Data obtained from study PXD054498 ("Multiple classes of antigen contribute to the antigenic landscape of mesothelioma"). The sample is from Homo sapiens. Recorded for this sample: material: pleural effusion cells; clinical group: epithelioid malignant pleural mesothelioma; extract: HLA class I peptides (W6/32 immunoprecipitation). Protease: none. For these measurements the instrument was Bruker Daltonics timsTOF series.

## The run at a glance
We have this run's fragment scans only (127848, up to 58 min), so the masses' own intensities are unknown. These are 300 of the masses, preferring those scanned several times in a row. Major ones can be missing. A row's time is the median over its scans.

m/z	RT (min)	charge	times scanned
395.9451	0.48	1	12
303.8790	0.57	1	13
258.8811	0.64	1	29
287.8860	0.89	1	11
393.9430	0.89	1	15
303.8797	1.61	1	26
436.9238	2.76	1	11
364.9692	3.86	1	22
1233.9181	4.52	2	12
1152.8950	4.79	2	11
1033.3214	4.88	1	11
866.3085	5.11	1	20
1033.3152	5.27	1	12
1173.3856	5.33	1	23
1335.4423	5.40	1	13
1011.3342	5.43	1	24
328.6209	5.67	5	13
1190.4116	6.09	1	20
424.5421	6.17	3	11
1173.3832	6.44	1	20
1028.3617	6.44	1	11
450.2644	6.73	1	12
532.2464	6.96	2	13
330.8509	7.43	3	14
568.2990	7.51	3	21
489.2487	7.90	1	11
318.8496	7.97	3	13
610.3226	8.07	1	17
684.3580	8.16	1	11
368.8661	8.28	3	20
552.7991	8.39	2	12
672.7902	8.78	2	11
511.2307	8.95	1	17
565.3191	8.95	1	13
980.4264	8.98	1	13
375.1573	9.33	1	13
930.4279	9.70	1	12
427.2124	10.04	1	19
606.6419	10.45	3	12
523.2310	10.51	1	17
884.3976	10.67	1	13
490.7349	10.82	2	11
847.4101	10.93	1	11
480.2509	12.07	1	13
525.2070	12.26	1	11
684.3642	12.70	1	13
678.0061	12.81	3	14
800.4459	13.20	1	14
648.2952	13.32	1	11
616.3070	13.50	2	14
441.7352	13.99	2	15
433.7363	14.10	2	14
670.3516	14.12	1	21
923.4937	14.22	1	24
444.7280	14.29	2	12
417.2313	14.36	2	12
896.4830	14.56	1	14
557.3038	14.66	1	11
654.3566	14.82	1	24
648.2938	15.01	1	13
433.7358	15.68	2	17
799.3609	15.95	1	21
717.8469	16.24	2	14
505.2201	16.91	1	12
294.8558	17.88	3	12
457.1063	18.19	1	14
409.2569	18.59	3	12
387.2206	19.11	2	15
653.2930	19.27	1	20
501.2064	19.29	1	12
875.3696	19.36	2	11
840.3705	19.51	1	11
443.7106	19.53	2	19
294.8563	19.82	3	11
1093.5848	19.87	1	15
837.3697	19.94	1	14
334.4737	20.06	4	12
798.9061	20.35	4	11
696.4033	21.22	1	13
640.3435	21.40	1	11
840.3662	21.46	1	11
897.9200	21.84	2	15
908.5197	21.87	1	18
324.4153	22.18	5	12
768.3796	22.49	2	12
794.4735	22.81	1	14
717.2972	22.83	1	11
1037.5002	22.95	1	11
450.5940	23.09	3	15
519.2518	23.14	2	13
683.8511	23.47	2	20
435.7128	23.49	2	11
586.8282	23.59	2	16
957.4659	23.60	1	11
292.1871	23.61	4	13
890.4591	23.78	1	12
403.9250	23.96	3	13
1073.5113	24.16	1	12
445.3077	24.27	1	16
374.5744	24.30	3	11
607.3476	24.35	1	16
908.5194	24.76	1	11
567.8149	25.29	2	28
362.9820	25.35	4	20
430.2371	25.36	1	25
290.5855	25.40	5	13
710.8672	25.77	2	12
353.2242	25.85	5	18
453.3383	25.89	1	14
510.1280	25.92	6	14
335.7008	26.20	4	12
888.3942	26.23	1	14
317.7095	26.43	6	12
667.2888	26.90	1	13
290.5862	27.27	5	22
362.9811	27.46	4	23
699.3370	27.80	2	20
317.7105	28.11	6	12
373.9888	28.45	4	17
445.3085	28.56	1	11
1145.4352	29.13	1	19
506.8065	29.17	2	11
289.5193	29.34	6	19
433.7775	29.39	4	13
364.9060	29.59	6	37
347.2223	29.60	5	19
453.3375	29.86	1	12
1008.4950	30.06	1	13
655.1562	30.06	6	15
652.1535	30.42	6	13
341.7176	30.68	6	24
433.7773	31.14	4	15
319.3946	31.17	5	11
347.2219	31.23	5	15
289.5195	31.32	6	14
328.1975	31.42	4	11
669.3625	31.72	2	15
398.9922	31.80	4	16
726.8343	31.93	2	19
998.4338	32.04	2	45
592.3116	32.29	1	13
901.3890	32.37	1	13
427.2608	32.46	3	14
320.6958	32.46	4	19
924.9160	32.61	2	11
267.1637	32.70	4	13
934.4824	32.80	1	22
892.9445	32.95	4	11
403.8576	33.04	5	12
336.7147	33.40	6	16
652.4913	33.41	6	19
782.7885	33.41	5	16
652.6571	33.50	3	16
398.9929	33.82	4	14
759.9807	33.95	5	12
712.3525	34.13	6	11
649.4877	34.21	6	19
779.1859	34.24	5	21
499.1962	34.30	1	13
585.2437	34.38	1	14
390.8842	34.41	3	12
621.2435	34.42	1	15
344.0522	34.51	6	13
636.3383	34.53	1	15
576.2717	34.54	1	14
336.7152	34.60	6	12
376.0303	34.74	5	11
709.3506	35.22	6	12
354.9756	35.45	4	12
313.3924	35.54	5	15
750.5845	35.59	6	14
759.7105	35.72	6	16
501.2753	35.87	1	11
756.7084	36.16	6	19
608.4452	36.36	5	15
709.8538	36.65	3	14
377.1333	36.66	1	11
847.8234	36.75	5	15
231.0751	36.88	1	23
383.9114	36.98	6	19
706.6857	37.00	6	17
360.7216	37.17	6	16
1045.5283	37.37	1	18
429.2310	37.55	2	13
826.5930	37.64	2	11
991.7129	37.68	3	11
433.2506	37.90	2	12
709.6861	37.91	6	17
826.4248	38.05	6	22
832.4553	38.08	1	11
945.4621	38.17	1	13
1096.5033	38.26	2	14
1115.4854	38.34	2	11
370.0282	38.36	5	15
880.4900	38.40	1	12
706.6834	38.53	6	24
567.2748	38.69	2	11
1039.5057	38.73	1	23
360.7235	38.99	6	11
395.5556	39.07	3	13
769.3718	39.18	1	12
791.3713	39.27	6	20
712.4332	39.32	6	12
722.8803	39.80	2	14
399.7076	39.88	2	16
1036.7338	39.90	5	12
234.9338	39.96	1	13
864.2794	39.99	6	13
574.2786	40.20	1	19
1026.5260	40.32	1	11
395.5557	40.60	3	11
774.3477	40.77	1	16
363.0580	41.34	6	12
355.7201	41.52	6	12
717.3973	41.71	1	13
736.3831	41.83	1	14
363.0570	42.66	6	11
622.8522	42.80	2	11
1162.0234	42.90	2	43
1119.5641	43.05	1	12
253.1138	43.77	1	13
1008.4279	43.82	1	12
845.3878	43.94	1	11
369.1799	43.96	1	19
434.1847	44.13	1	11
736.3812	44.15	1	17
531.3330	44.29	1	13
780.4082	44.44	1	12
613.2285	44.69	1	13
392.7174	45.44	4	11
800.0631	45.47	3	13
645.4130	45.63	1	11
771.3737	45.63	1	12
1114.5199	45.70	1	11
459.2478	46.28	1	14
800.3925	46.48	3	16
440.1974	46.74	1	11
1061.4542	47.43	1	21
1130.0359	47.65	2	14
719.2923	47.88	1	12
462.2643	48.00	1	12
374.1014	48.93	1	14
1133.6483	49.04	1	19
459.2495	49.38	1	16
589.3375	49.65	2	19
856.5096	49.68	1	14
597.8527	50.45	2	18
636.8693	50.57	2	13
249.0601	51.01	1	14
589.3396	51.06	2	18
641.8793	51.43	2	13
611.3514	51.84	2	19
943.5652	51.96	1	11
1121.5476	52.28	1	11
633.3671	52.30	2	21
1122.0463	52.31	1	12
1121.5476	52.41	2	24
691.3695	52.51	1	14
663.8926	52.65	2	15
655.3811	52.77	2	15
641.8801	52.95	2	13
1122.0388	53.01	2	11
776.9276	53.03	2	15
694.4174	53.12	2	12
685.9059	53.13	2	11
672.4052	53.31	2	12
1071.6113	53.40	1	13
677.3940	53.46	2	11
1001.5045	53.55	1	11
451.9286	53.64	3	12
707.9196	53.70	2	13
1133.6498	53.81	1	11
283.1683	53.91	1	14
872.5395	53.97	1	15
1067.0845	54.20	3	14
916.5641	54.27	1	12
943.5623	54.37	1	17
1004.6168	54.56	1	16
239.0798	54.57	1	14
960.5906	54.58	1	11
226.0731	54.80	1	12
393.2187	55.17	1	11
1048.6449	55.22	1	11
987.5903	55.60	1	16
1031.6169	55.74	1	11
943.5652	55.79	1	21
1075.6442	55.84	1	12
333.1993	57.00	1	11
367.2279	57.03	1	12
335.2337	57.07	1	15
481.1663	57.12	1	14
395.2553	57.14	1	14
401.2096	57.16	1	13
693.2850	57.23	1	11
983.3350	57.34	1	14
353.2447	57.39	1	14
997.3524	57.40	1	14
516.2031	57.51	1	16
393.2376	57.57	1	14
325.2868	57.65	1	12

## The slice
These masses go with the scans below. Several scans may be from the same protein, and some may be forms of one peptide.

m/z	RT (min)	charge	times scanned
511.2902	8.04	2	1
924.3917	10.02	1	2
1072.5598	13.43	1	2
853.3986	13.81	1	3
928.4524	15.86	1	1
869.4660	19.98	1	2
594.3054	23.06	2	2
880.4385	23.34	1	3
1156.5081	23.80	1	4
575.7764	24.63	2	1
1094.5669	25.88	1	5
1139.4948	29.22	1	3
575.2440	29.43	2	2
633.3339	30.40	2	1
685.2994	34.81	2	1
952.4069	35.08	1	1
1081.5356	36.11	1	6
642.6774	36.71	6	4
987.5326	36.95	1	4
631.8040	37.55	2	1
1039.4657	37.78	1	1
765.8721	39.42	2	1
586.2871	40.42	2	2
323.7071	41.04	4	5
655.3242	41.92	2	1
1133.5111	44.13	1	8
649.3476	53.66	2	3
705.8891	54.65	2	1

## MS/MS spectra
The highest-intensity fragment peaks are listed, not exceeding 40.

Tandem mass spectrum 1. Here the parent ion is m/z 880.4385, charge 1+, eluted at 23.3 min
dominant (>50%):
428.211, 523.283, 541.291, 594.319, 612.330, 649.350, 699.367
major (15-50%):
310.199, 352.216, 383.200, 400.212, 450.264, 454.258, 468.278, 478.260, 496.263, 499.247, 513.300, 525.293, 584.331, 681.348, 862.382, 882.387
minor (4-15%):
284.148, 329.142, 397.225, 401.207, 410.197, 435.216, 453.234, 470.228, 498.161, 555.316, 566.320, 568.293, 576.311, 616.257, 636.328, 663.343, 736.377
Ion assignments:
y(4)	453.234
y(6) +PV	649.350
y(7) +S	736.377
b(4)	329.142
b(5) +V	428.211
b(6) +L	541.291
b(7) +A	612.330
b(8) +S	699.367
y(4)-H2O	435.216
b(5)-H2O	410.197
b(6)-H2O	523.283
b(7)-H2O	594.319
b(8)-H2O	681.348
a(5)	400.212
a(6)	513.300
a(7)	584.331
int(PVLAS)	468.278
Interpretation: SGSPVLASY [high, 99%]

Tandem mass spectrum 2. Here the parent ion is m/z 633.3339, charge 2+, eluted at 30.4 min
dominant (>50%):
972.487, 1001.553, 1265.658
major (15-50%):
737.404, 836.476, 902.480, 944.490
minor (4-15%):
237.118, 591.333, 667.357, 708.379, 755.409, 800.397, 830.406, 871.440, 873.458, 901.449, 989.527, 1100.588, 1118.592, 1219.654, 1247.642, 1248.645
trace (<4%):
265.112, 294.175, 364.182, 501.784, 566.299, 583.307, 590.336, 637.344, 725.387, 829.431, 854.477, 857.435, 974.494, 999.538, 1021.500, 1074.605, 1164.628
Ion assignments:
y(2) +KF	294.175
y(6)	755.409
y(7) +F	902.480
y(8) +V	1001.553
y(9) +Y	1164.628
b(2) +TY	265.112
b(3) +V	364.182
b(5) +FR	667.357
b(6) +Y	830.406
b(7) +A	901.449
b(8) +A	972.487
b(9) +K	1100.588
a(2)	237.118
a(7)	873.458
a(8)	944.490
parent	1265.658
int(YVFR)	566.299
Interpretation: TYVFRYAAKF [high, 99%]

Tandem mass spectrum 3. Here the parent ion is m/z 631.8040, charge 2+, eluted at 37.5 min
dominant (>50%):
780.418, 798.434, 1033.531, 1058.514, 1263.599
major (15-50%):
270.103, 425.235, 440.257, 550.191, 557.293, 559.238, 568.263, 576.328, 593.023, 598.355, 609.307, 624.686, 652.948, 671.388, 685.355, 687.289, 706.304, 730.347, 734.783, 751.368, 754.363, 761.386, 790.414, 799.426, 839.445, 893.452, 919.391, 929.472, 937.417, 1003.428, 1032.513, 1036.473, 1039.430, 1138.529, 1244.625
Ion assignments:
b(5)	557.293
b(6) +Q	685.355
b(7) +L	798.434
b(8) +M	929.472
b(9) +E	1058.514
b(7)-H2O	780.418
b(7) M+1	799.426
Interpretation: AEKVEQLMEW [high, 99%]

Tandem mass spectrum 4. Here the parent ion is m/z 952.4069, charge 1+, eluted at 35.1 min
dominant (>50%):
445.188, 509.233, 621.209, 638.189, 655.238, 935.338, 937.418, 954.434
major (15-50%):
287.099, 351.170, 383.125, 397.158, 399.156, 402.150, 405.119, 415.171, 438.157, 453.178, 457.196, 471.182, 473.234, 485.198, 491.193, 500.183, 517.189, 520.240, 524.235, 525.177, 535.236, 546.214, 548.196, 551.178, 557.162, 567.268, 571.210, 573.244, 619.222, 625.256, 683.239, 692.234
Ion assignments:
y(4)	397.158
y(5) +C	500.183
y(6) +A	571.210
parent-NH3	935.338
Interpretation: LHMACASGY [medium, 80%]; else M[+15.9949]LYNPSPD [very low, 5%]; else none of these [very low, 15%]
More than one peptide fits the precursor and some of the fragments.

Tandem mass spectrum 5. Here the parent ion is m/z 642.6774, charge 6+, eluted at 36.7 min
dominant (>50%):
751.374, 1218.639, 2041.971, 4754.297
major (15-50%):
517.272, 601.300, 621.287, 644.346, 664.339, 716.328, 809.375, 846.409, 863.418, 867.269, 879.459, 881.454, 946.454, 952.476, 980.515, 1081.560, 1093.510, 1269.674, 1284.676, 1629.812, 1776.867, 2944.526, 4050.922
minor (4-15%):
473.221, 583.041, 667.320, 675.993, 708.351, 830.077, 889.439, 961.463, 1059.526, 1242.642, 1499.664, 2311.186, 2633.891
Ion assignments: -
Interpretation: not identified

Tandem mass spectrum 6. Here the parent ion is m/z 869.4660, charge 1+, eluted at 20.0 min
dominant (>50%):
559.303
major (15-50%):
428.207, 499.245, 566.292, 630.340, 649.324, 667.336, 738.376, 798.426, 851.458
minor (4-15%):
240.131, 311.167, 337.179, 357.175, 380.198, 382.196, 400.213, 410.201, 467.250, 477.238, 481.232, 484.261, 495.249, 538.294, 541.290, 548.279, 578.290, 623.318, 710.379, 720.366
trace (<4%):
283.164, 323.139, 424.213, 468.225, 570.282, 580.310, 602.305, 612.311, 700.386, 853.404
Ion assignments:
y(6)	559.303
y(7) +A	630.340
y(9) +PA	798.426
b(3) +APA	240.131
b(4) +A	311.167
b(6) +PS	495.249
b(7) +A	566.292
b(8) +T	667.336
b(9) +A	738.376
y(6)-H2O	541.290
b(6)-H2O	477.238
b(7)-H2O	548.279
b(8)-H2O	649.324
b(9)-H2O	720.366
a(6)	467.250
a(7)	538.294
a(9)	710.379
parent-H2O	851.458
int(PAAP)	337.179
int(PSAT)	357.175
int(PAAPS)	424.213
int(PSATA)	428.207
Interpretation: APAAPSATAL [high, 99%]

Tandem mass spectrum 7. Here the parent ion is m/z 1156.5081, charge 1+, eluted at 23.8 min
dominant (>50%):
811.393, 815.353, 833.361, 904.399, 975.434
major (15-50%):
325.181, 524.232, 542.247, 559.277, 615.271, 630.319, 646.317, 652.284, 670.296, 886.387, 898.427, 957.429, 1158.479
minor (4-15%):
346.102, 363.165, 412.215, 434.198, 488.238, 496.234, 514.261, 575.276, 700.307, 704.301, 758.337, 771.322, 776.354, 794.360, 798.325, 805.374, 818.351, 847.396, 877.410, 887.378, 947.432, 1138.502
Ion assignments:
y(5)	615.271
y(7) +PV	811.393
y(8) +S	898.427
b(5)	542.247
b(6) +Q	670.296
b(7) +Y	833.361
b(8) +A	904.399
b(9) +A	975.434
y(7)-NH3	794.360
b(5)-H2O	524.232
b(6)-H2O	652.284
b(7)-H2O	815.353
b(8)-H2O	886.387
b(8)-NH3	887.378
b(9)-H2O	957.429
a(7)	805.374
a(9)	947.432
parent-H2O	1138.502
int(PVQ)	325.181
int(QYA)	363.165
int(SPVQ)	412.215
int(QYAA)	434.198
int(PVQYA)	559.277
int(PVQYAA)	630.319
Interpretation: EESPVQYAAY [high, 99%]

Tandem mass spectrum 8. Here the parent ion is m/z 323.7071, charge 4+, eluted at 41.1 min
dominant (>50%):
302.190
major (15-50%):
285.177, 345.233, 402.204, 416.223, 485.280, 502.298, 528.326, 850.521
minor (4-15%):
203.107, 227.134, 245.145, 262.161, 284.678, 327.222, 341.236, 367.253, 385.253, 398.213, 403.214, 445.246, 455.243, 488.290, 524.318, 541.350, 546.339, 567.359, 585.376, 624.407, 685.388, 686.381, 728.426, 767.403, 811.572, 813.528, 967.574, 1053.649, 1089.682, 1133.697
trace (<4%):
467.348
Ion assignments: -
Interpretation: no reliable match

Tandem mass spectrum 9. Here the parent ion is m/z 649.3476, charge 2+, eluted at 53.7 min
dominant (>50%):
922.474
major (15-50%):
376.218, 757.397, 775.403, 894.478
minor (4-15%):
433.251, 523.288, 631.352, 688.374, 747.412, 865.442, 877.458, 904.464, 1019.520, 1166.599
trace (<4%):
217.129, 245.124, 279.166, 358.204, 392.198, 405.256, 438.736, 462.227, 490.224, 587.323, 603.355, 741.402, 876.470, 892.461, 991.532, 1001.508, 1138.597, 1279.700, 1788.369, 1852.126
Ion assignments:
y(2) +FL	279.166
y(3) +P	376.218
y(4) +F	523.288
y(8)	865.442
b(3) +RYL	433.251
b(5) +PT	631.352
b(6) +G	688.374
b(7) +S	775.403
b(8) +F	922.474
b(9) +P	1019.520
b(10) +F	1166.599
y(3)-H2O	358.204
b(7)-H2O	757.397
b(8)-H2O	904.464
b(9)-H2O	1001.508
a(3)	405.256
a(5)	603.355
a(7)	747.412
a(8)	894.478
a(9)	991.532
a(10)	1138.597
int(FP-CO)	217.129
int(FP)	245.124
int(FPF)	392.198
int(PTGSF)	490.224
Interpretation: RYLPTGSFPFL [high, 99%]

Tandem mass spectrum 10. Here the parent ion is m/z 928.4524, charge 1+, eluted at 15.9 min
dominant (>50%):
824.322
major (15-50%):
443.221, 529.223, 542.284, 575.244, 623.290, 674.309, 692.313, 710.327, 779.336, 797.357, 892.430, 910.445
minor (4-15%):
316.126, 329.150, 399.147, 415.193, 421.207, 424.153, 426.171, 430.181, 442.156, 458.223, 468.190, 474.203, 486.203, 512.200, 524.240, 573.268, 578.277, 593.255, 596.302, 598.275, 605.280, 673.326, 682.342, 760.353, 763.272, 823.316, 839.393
Ion assignments:
y(4)	443.221
y(5) +V	542.284
y(6) +M	673.326
y(7) +S	760.353
b(6)	623.290
b(7) +S	710.327
b(8) +S	797.357
y(8)-H2O	839.393
b(6)-H2O	605.280
b(7)-H2O	692.313
b(8)-H2O	779.336
parent-H2O	910.445
int(PSM)	316.126
int(PSMV)	415.193
Interpretation: APSMVHSSL [high, 99%]

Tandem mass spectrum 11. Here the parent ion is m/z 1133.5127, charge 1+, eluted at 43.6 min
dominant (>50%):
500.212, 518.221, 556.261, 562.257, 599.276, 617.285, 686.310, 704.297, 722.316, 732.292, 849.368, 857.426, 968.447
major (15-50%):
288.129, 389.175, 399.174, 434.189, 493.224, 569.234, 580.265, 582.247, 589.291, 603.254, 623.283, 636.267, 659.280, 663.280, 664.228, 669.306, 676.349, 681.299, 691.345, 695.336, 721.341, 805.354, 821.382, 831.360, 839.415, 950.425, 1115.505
Ion assignments:
b(2) +TW	288.129
b(3) +T	389.175
b(4) +E	518.221
b(5) +V	617.285
b(6) +S	704.297
b(8) +YT	968.447
b(4)-H2O	500.212
b(5)-H2O	599.276
b(6)-H2O	686.310
b(7)-H2O	849.368
b(8)-H2O	950.425
a(5)	589.291
parent-H2O	1115.505
Interpretation: TWTEVSYTF [high, 99%]

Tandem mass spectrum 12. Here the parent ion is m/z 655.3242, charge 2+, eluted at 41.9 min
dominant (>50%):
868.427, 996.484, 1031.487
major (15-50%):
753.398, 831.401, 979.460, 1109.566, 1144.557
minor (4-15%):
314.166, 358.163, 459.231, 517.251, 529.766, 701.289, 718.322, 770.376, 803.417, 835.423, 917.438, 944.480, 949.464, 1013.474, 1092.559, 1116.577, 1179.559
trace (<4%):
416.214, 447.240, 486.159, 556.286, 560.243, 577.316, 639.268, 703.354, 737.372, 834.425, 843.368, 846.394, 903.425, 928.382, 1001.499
Ion assignments:
y(6)	753.398
y(7) +D	868.427
y(8) +Q	996.484
y(9) +I	1109.566
b(3) +AEI	314.166
b(7)	770.376
b(8) +F	917.438
b(8) 2+	459.231
b(9) +N	1031.487
b(10) +L	1144.557
y(8)-NH3	979.460
y(9)-NH3	1092.559
b(9)-H2O	1013.474
a(10)	1116.577
Interpretation: AEIQDGRFNLF [high, 99%]

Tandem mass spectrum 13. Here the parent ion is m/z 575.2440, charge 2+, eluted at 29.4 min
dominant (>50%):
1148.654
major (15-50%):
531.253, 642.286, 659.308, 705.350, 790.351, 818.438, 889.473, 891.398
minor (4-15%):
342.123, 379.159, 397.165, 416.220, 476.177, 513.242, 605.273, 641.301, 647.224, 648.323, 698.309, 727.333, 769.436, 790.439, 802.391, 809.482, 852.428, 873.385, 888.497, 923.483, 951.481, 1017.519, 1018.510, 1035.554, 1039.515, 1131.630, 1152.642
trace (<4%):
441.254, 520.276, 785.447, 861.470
Ion assignments:
y(4)	531.253
y(5) +Q	659.308
y(6) +M	790.351
y(7) +T	891.398
y(4)-H2O	513.242
y(5)-H2O	641.301
y(5)-NH3	642.286
y(7)-H2O	873.385
int(TMQD)	476.177
Interpretation: EETMQDIHF [high, 99%]

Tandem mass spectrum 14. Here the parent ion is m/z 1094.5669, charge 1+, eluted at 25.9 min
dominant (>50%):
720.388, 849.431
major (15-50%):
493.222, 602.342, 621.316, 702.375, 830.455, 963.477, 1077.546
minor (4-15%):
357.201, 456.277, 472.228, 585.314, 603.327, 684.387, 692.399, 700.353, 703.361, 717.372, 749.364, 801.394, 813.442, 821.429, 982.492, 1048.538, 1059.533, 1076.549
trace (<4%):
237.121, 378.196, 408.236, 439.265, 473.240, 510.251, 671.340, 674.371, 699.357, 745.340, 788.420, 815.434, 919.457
Ion assignments:
y(5)	602.342
y(6) +D	717.372
y(7) +L	830.455
b(3) +TYL	378.196
b(4) +D	493.222
b(5) +K	621.316
b(6) +V	720.388
b(7) +E	849.431
b(8) +N	963.477
y(5)-NH3	585.314
y(6)-H2O	699.357
y(6)-NH3	700.353
y(7)-NH3	813.442
b(5)-H2O	603.327
b(6)-H2O	702.375
b(6)-NH3	703.361
a(2)	237.121
a(6)	692.399
a(7)	821.429
parent-H2O	1076.549
parent-NH3	1077.546
int(LDKV)	456.277
Interpretation: TYLDKVENI [high, 99%]

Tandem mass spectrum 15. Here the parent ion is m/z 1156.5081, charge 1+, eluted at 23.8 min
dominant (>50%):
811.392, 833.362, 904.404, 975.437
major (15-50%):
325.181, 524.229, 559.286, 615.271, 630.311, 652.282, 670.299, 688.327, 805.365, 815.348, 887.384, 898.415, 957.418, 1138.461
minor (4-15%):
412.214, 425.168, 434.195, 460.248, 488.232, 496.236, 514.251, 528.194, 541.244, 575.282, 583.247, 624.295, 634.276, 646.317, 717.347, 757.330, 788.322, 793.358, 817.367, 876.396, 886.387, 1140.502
Same precursor as scan 7 and at about the same time. Recurring here: scan 7's b(6), b(7), b(8), b(9), y(5), y(7) and y(8).
Ion assignments:
y(5)	615.271
y(7) +PV	811.392
y(8) +S	898.415
b(6)	670.299
b(7) +Y	833.362
b(8) +A	904.404
b(9) +A	975.437
b(5)-H2O	524.229
b(6)-H2O	652.282
b(7)-H2O	815.348
b(8)-H2O	886.387
b(8)-NH3	887.384
b(9)-H2O	957.418
a(7)	805.365
a(8)	876.396
int(PVQ)	325.181
int(SPVQ)	412.214
int(QYAA)	434.195
int(PVQYA)	559.286
int(PVQYAA)	630.311
Interpretation: EESPVQYAAY [high, 99%]

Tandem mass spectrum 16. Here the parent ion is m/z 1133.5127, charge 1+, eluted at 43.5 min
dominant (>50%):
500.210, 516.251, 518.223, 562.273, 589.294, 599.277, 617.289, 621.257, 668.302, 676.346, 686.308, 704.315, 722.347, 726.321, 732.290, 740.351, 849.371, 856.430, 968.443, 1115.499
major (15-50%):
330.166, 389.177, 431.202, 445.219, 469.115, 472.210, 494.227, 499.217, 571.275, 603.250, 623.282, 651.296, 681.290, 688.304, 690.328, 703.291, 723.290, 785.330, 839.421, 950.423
Same precursor as scan 11 and at about the same time. The peaks in common include that scan's b(3), b(4), b(5) and b(8).
Ion assignments:
b(3) +TWT	389.177
b(4) +E	518.223
b(5) +V	617.289
b(6) +S	704.315
b(8) +YT	968.443
y(4)-H2O	499.217
b(4)-H2O	500.210
b(5)-H2O	599.277
b(6)-H2O	686.308
b(7)-H2O	849.371
b(8)-H2O	950.423
a(5)	589.294
parent-H2O	1115.499
int(TEV)	330.166
Interpretation: TWTEVSYTF [high, 99%]

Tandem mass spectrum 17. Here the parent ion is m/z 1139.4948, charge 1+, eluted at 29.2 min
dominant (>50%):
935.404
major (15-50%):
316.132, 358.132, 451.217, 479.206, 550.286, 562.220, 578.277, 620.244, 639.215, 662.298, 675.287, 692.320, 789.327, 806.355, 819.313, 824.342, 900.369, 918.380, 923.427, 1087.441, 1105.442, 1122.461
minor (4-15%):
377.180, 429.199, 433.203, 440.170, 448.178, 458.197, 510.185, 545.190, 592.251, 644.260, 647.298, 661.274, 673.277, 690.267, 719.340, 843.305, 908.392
Ion assignments:
y(3) +NEW	448.178
y(4) +N	562.220
y(5) +V	661.274
y(6) +Y	824.342
y(7) +V	923.427
b(4)	479.206
b(5) +V	578.277
b(6) +N	692.320
b(7) +N	806.355
b(8) +E	935.404
y(4)-NH3	545.190
y(5)-NH3	644.260
b(6)-NH3	675.287
b(7)-NH3	789.327
b(8)-NH3	918.380
a(4)	451.217
a(5)	550.286
parent-NH3	1122.461
int(NNE)	358.132
int(YVN)	377.180
Interpretation: TDVYVNNEW [high, 99%]

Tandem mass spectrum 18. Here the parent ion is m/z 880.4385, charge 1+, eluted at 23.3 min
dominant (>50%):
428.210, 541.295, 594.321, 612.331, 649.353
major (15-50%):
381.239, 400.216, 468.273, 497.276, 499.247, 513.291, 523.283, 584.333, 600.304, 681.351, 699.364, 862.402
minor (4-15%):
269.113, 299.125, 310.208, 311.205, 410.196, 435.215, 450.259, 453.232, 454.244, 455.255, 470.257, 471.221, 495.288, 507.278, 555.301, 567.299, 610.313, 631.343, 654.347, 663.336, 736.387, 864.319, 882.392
The same precursor as scan 1 and at about the same time. The peaks in common include scan 1's b(5), b(6), b(7), b(8), y(4), y(6) and y(7).
Ion assignments:
y(2) +SY	269.113
y(4) +LA	453.232
y(6) +PV	649.353
y(7) +S	736.387
b(5)	428.210
b(6) +L	541.295
b(7) +A	612.331
b(8) +S	699.364
y(4)-H2O	435.215
y(6)-H2O	631.343
b(6)-H2O	523.283
b(7)-H2O	594.321
b(8)-H2O	681.351
a(5)	400.216
a(7)	584.333
int(PVL)	310.208
int(PVLAS)	468.273
Interpretation: SGSPVLASY [high, 99%]

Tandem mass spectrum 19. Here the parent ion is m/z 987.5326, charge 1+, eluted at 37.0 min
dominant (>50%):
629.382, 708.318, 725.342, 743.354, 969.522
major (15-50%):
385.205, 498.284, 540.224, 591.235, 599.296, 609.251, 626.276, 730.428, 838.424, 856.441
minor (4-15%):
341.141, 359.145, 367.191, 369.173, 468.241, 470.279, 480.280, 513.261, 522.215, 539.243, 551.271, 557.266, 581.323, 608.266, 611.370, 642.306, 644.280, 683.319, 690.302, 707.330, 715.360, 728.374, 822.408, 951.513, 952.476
Ion assignments:
y(6)	629.382
y(7) +T	730.428
b(3) +QET	359.145
b(5) +PT	557.266
b(6) +S	644.280
b(7) +V	743.354
b(8) +L	856.441
y(6)-H2O	611.370
b(5)-H2O	539.243
b(5)-NH3	540.224
b(6)-H2O	626.276
b(7)-H2O	725.342
b(8)-H2O	838.424
a(7)	715.360
parent-H2O	969.522
int(PTSV)	385.205
int(PTSVL)	498.284
Interpretation: QETPTSVLL [high, 99%]

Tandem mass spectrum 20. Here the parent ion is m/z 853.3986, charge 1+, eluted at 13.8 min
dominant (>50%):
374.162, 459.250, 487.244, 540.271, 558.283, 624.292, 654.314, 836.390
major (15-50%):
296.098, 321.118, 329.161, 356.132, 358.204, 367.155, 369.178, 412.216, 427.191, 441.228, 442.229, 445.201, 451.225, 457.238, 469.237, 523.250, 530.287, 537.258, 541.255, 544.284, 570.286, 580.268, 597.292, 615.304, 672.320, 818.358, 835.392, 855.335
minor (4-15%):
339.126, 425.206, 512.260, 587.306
Ion assignments:
y(4)	367.155
y(6) +GI	537.258
y(7) +S	624.292
b(4)	374.162
b(5) +I	487.244
b(6) +A	558.283
b(7) +G	615.304
b(8) +G	672.320
b(5)-H2O	469.237
b(6)-H2O	540.271
b(6)-NH3	541.255
b(7)-H2O	597.292
b(8)-H2O	654.314
a(5)	459.250
a(6)	530.287
a(7)	587.306
parent-H2O	835.392
Interpretation: TQSGIAGGY [high, 99%]

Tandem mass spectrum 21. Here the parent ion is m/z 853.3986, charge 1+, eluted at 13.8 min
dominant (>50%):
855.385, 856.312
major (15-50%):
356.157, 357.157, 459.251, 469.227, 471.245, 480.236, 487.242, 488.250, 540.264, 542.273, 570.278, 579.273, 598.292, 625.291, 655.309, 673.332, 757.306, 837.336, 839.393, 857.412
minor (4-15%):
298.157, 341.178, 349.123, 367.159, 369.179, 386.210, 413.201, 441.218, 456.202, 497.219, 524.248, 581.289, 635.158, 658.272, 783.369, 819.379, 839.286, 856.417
Ion assignments:
y(4)	367.159
y(5) +I	480.236
b(5)	487.242
b(4)-H2O	356.157
b(5)-H2O	469.227
b(6)-H2O	540.264
b(7)-NH3	598.292
b(8)-NH3	655.309
a(5)	459.251
Interpretation: TQSGIAGGY [fairly high, 90%]; else GNTTLNSF [very low, 5%]
More than one peptide fits the precursor and some of the fragments.

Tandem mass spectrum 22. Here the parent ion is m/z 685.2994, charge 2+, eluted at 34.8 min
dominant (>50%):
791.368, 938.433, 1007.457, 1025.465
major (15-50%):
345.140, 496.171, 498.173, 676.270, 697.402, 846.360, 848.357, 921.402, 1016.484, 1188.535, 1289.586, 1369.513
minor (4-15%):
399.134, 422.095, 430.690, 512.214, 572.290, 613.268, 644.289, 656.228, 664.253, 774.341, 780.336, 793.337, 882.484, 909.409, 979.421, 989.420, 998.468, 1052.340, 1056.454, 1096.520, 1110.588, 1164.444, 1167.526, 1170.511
Ion assignments:
y(2) +YY	345.140
b(6)	644.289
b(7) +F	791.368
b(8) +F	938.433
b(9) +S	1025.465
b(10) +Y	1188.535
b(7)-NH3	774.341
b(8)-NH3	921.402
b(9)-H2O	1007.457
b(10)-H2O	1170.511
Interpretation: KQSANDFFSYY [high, 99%]

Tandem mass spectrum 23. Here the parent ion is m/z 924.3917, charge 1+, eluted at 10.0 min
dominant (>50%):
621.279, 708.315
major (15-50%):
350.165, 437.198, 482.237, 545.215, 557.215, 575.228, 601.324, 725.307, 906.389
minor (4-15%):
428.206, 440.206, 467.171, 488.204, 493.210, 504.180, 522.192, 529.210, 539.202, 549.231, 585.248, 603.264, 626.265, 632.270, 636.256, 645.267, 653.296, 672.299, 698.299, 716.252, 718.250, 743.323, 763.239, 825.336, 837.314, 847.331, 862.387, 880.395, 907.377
Ion assignments:
y(3) +PAY	350.165
y(4) +S	437.198
y(6) +PS	621.279
y(7) +S	708.315
b(5)	488.204
b(6) +S	575.228
b(7) +P	672.299
b(8) +A	743.323
y(6)-H2O	603.264
b(6)-H2O	557.215
b(8)-H2O	725.307
parent-H2O	906.389
parent-NH3	907.377
int(PSSPA)	440.206
Interpretation: SESPSSPAY [high, 99%]

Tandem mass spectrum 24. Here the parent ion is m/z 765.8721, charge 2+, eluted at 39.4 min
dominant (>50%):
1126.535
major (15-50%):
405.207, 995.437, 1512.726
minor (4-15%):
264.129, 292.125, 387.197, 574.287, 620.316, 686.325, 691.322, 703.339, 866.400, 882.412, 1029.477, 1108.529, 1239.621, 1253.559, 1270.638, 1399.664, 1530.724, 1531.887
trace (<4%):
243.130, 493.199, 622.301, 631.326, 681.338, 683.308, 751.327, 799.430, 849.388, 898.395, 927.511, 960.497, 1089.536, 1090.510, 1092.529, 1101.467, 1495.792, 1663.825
Ion assignments:
y(5)	681.338
y(7) +SN	882.412
y(8) +F	1029.477
y(9) +P	1126.535
y(10) +L	1239.621
y(10) 2+	620.316
b(2) +QY	292.125
b(3) +L	405.207
b(10)	1270.638
b(11) +E	1399.664
y(2)-H2O	243.130
y(9)-H2O	1108.529
b(3)-H2O	387.197
b(5)-H2O	631.326
b(8)-H2O	960.497
b(9)-H2O	1089.536
b(9)-NH3	1090.510
b(10)-NH3	1253.559
b(11)-H2O 2+	691.322
a(2)	264.129
parent	1530.724
int(PFSNK)	574.287
int(PFSNKE)	703.339
Interpretation: QYLPFSNKEYEI [high, 99%]

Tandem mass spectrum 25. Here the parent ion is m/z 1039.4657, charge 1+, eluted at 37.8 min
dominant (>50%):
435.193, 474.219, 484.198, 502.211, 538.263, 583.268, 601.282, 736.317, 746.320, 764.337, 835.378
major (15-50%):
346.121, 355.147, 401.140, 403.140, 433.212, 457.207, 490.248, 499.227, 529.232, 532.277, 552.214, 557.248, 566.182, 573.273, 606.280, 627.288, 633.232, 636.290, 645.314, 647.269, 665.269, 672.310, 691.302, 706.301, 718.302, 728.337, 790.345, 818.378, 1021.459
Ion assignments:
y(4)	538.263
b(3) +TED	346.121
b(4) +G	403.140
b(5) +V	502.211
b(6) +V	601.282
b(7) +Y	764.337
b(8) +A	835.378
b(5)-H2O	484.198
b(6)-H2O	583.268
b(7)-H2O	746.320
a(5)	474.219
parent-H2O	1021.459
Interpretation: TEDGVVYAW [high, 99%]

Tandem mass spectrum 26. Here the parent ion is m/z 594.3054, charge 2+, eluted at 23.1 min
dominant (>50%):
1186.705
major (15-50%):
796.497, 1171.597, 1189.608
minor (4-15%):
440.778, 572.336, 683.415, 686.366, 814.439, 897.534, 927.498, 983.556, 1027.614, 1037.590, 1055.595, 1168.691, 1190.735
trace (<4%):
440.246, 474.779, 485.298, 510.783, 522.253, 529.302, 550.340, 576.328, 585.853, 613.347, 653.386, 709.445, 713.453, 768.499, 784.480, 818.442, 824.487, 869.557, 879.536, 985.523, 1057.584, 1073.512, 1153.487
Ion assignments:
y(6)	686.366
y(7) +Q	814.439
y(8) +L	927.498
Interpretation: MELQGHIGRF [medium, 80%]; else GKMAQLGPISDA [very low, 5%]; else none of these [very low, 15%]
More than one peptide fits the precursor and some of the fragments.

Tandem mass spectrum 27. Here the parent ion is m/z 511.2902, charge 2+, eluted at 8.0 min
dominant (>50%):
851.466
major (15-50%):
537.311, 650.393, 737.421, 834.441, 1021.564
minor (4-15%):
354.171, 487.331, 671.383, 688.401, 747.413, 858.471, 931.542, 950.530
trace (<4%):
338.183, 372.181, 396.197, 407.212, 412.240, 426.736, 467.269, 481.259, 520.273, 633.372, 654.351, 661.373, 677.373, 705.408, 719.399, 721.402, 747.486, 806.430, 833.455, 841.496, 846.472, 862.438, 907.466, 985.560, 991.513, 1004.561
Ion assignments:
y(2) +RY	338.183
y(4) +AK	537.311
y(5) +I	650.393
y(6) +S	737.421
y(7) +N	851.466
y(8) +V	950.530
b(4)	372.181
y(4)-NH3	520.273
y(5)-NH3	633.372
y(6)-H2O	719.399
y(7)-H2O	833.455
y(7)-NH3	834.441
b(4)-H2O	354.171
b(5)-H2O	467.269
b(8)-NH3 2+	412.240
parent	1021.564
Interpretation: AVNSIAKRY [high, 99%]

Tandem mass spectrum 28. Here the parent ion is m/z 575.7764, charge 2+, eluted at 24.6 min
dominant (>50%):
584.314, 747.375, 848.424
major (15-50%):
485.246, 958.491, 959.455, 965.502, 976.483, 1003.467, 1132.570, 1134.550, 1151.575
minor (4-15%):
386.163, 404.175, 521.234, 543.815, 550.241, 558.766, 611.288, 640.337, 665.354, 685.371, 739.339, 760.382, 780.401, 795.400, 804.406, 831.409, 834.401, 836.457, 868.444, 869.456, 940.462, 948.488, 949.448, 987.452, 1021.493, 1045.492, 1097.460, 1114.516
Ion assignments:
y(3) +FRY	485.246
y(4) +V	584.314
y(5) +Y	747.375
y(6) +T	848.424
y(7) +Q	976.483
b(4)	404.175
y(7)-NH3	959.455
y(8)-H2O	1045.492
b(4)-H2O	386.163
Interpretation: SSQTYVFRY [high, 99%]

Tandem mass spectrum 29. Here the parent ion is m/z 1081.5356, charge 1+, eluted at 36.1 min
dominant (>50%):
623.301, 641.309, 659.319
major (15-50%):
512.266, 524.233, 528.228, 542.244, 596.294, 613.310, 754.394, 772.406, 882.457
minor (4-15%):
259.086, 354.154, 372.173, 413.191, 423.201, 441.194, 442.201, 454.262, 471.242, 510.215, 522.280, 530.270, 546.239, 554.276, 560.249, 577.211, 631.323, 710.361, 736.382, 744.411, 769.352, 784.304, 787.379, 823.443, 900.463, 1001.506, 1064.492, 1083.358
Ion assignments:
y(4)	522.280
y(6) +ST	710.361
y(7) +I	823.443
b(2) +EE	259.086
b(3) +I	372.173
b(5) +ST	560.249
b(6) +V	659.319
b(7) +L	772.406
b(8) +Q	900.463
b(4)-H2O	441.194
b(5)-H2O	542.244
b(6)-H2O	641.309
b(7)-H2O	754.394
b(8)-H2O	882.457
a(6)	631.323
a(7)	744.411
parent-NH3	1064.492
Interpretation: EEISTVLQY [high, 99%]

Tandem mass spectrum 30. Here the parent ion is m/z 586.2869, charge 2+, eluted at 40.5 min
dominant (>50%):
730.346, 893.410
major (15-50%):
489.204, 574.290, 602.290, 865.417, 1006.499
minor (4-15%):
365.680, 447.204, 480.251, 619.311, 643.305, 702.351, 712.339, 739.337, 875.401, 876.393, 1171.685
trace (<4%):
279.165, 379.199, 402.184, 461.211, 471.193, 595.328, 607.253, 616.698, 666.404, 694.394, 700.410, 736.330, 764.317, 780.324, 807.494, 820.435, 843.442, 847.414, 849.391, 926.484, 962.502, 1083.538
Ion assignments:
y(2) +LF	279.165
y(6)	820.435
b(4)	489.204
b(5) +I	602.290
b(6) +Q	730.346
b(6) 2+	365.680
b(7) +Y	893.410
b(7) 2+	447.204
b(8) +L	1006.499
b(4)-H2O	471.193
b(6)-H2O	712.339
b(7)-H2O	875.401
b(7)-NH3	876.393
a(4)	461.211
a(5)	574.290
a(6)	702.351
a(7)	865.417
int(THIQ)	480.251
Interpretation: SYTHIQYLF [high, 99%]

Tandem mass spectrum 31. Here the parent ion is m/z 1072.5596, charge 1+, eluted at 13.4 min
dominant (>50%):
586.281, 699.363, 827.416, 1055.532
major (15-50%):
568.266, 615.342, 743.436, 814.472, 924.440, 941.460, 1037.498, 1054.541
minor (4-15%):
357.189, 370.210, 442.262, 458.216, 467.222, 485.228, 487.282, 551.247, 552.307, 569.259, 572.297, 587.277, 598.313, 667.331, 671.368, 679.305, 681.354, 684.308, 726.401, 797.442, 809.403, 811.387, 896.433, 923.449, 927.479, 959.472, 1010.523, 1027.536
Ion assignments:
y(4)	487.282
y(5) +Q	615.342
y(6) +K	743.436
y(7) +A	814.472
b(4)	458.216
b(5) +Q	586.281
b(6) +I	699.363
b(7) +Q	827.416
b(8) +N	941.460
y(5)-NH3	598.313
y(6)-NH3	726.401
y(7)-NH3	797.442
b(5)-H2O	568.266
b(5)-NH3	569.259
b(6)-H2O	681.354
b(7)-H2O	809.403
b(8)-H2O	923.449
b(8)-NH3	924.440
a(6)	671.368
parent-H2O	1054.541
parent-NH3	1055.532
int(QIQ)	370.210
b(5) M+1	587.277
Interpretation: EEAKQIQNL [high, 99%]

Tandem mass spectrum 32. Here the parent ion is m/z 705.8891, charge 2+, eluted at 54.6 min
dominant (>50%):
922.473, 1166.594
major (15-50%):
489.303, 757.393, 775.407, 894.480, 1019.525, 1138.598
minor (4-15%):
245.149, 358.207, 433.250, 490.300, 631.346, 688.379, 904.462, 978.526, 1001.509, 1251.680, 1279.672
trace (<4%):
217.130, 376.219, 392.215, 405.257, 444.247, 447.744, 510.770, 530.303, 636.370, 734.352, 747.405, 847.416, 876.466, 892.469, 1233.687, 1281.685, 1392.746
Against scan 9, the neutral mass is about 113.08 Da heavier. Shared peaks include scan 9's b(3), b(5), b(6), b(7), b(8), b(9) and b(10). Moved by the same mass: that scan's y(3) to 489.303 (y(4) here), y(4) to 636.370 (y(5) here), y(8) to 978.526 (y(9) here).
Ion assignments:
y(4)	489.303
y(5) +F	636.370
y(9)	978.526
b(3) +RYL	433.250
b(4) +P	530.303
b(5) +T	631.346
b(6) +G	688.379
b(7) +S	775.407
b(8) +F	922.473
b(9) +P	1019.525
b(10) +F	1166.594
b(11) +L	1279.672
b(7)-H2O	757.393
b(8)-H2O	904.462
b(9)-H2O	1001.509
a(3)	405.257
a(7)	747.405
a(8)	894.480
a(10)	1138.598
a(11)	1251.680
int(PFL)	358.207
y(4) M+1	490.300
Interpretation: RYLPTGSFPFLL [high, 99%]

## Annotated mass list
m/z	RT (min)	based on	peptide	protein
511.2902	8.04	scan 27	AVNSIAKRY	SRI
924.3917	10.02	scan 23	SESPSSPAY	SH2D3C
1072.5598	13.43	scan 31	EEAKQIQNL	PRKAR1A
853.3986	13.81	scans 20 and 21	TQSGIAGGY	SRI
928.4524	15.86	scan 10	APSMVHSSL	NFIL3
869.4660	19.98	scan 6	APAAPSATAL	SH2D3C
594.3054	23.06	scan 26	MELQGHIGRF (uncertain)	NUP205, if the peptide is right
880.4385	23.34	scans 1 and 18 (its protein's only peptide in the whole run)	SGSPVLASY	CCDC92 (rests on one peptide)
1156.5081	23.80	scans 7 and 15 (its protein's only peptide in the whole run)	EESPVQYAAY	SCCPDH (rests on one peptide)
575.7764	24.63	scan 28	SSQTYVFRY	IFIT1
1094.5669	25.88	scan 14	TYLDKVENI	IFIT1
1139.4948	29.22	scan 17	TDVYVNNEW	PRKAR1A
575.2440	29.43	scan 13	EETMQDIHF	IFIT1
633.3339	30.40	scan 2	TYVFRYAAKF	IFIT1
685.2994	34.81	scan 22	KQSANDFFSYY	NUP205
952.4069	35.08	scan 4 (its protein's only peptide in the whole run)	LHMACASGY (uncertain)	MYO16, if the peptide is right (rests on one peptide)
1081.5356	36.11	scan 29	EEISTVLQY	NUP205
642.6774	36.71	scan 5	no label	-
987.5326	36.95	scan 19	QETPTSVLL	IFIT1
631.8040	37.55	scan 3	AEKVEQLMEW	TUSC3
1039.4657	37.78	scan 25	TEDGVVYAW	RCBTB1
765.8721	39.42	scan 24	QYLPFSNKEYEI	NUP205
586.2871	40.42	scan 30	SYTHIQYLF	SH2D3C
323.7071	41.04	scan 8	no label	-
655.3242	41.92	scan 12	AEIQDGRFNLF	FIP1L1
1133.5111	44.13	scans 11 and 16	TWTEVSYTF	FBXO6
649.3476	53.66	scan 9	RYLPTGSFPFL	TUSC3
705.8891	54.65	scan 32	RYLPTGSFPFLL	TUSC3

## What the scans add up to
- Scans 2, 13, 14, 19 and 28: 5 peptides of Antiviral innate immune response effector IFIT1 (IFIT1, P09914). These scans cover residues 116-124, 248-260, 279-287 and 374-382 of its 478 residues.
- Scans 3, 9 and 32: 3 peptides of Dolichyl-diphosphooligosaccharide--protein glycosyltransferase subunit TUSC3 (TUSC3, Q13454). These scans cover residues 18-29 and 50-59 of its 348 residues.
- Scans 6, 23 and 30: 3 peptides of SH2 domain-containing protein 3C (SH2D3C, Q8N5H7). These scans cover residues 277-285, 411-419 and 428-437 of its 860 residues.
- Scans 17 and 31: 2 peptides of cAMP-dependent protein kinase type I-alpha regulatory subunit (PRKAR1A, P10644). These scans cover residues 60-68 and 182-190 of its 381 residues.
- Scans 20, 21 and 27: 2 peptides of Sorcin (SRI, P30626). These scans cover residues 59-67 and 140-148 of its 198 residues.
- Scans 22, 24 and 29: 3 peptides of Nuclear pore complex protein Nup205 (NUP205, Q92621). These scans cover residues 1096-1107, 1257-1265 and 1820-1830 of its 2012 residues. Scan 26 may belong here too.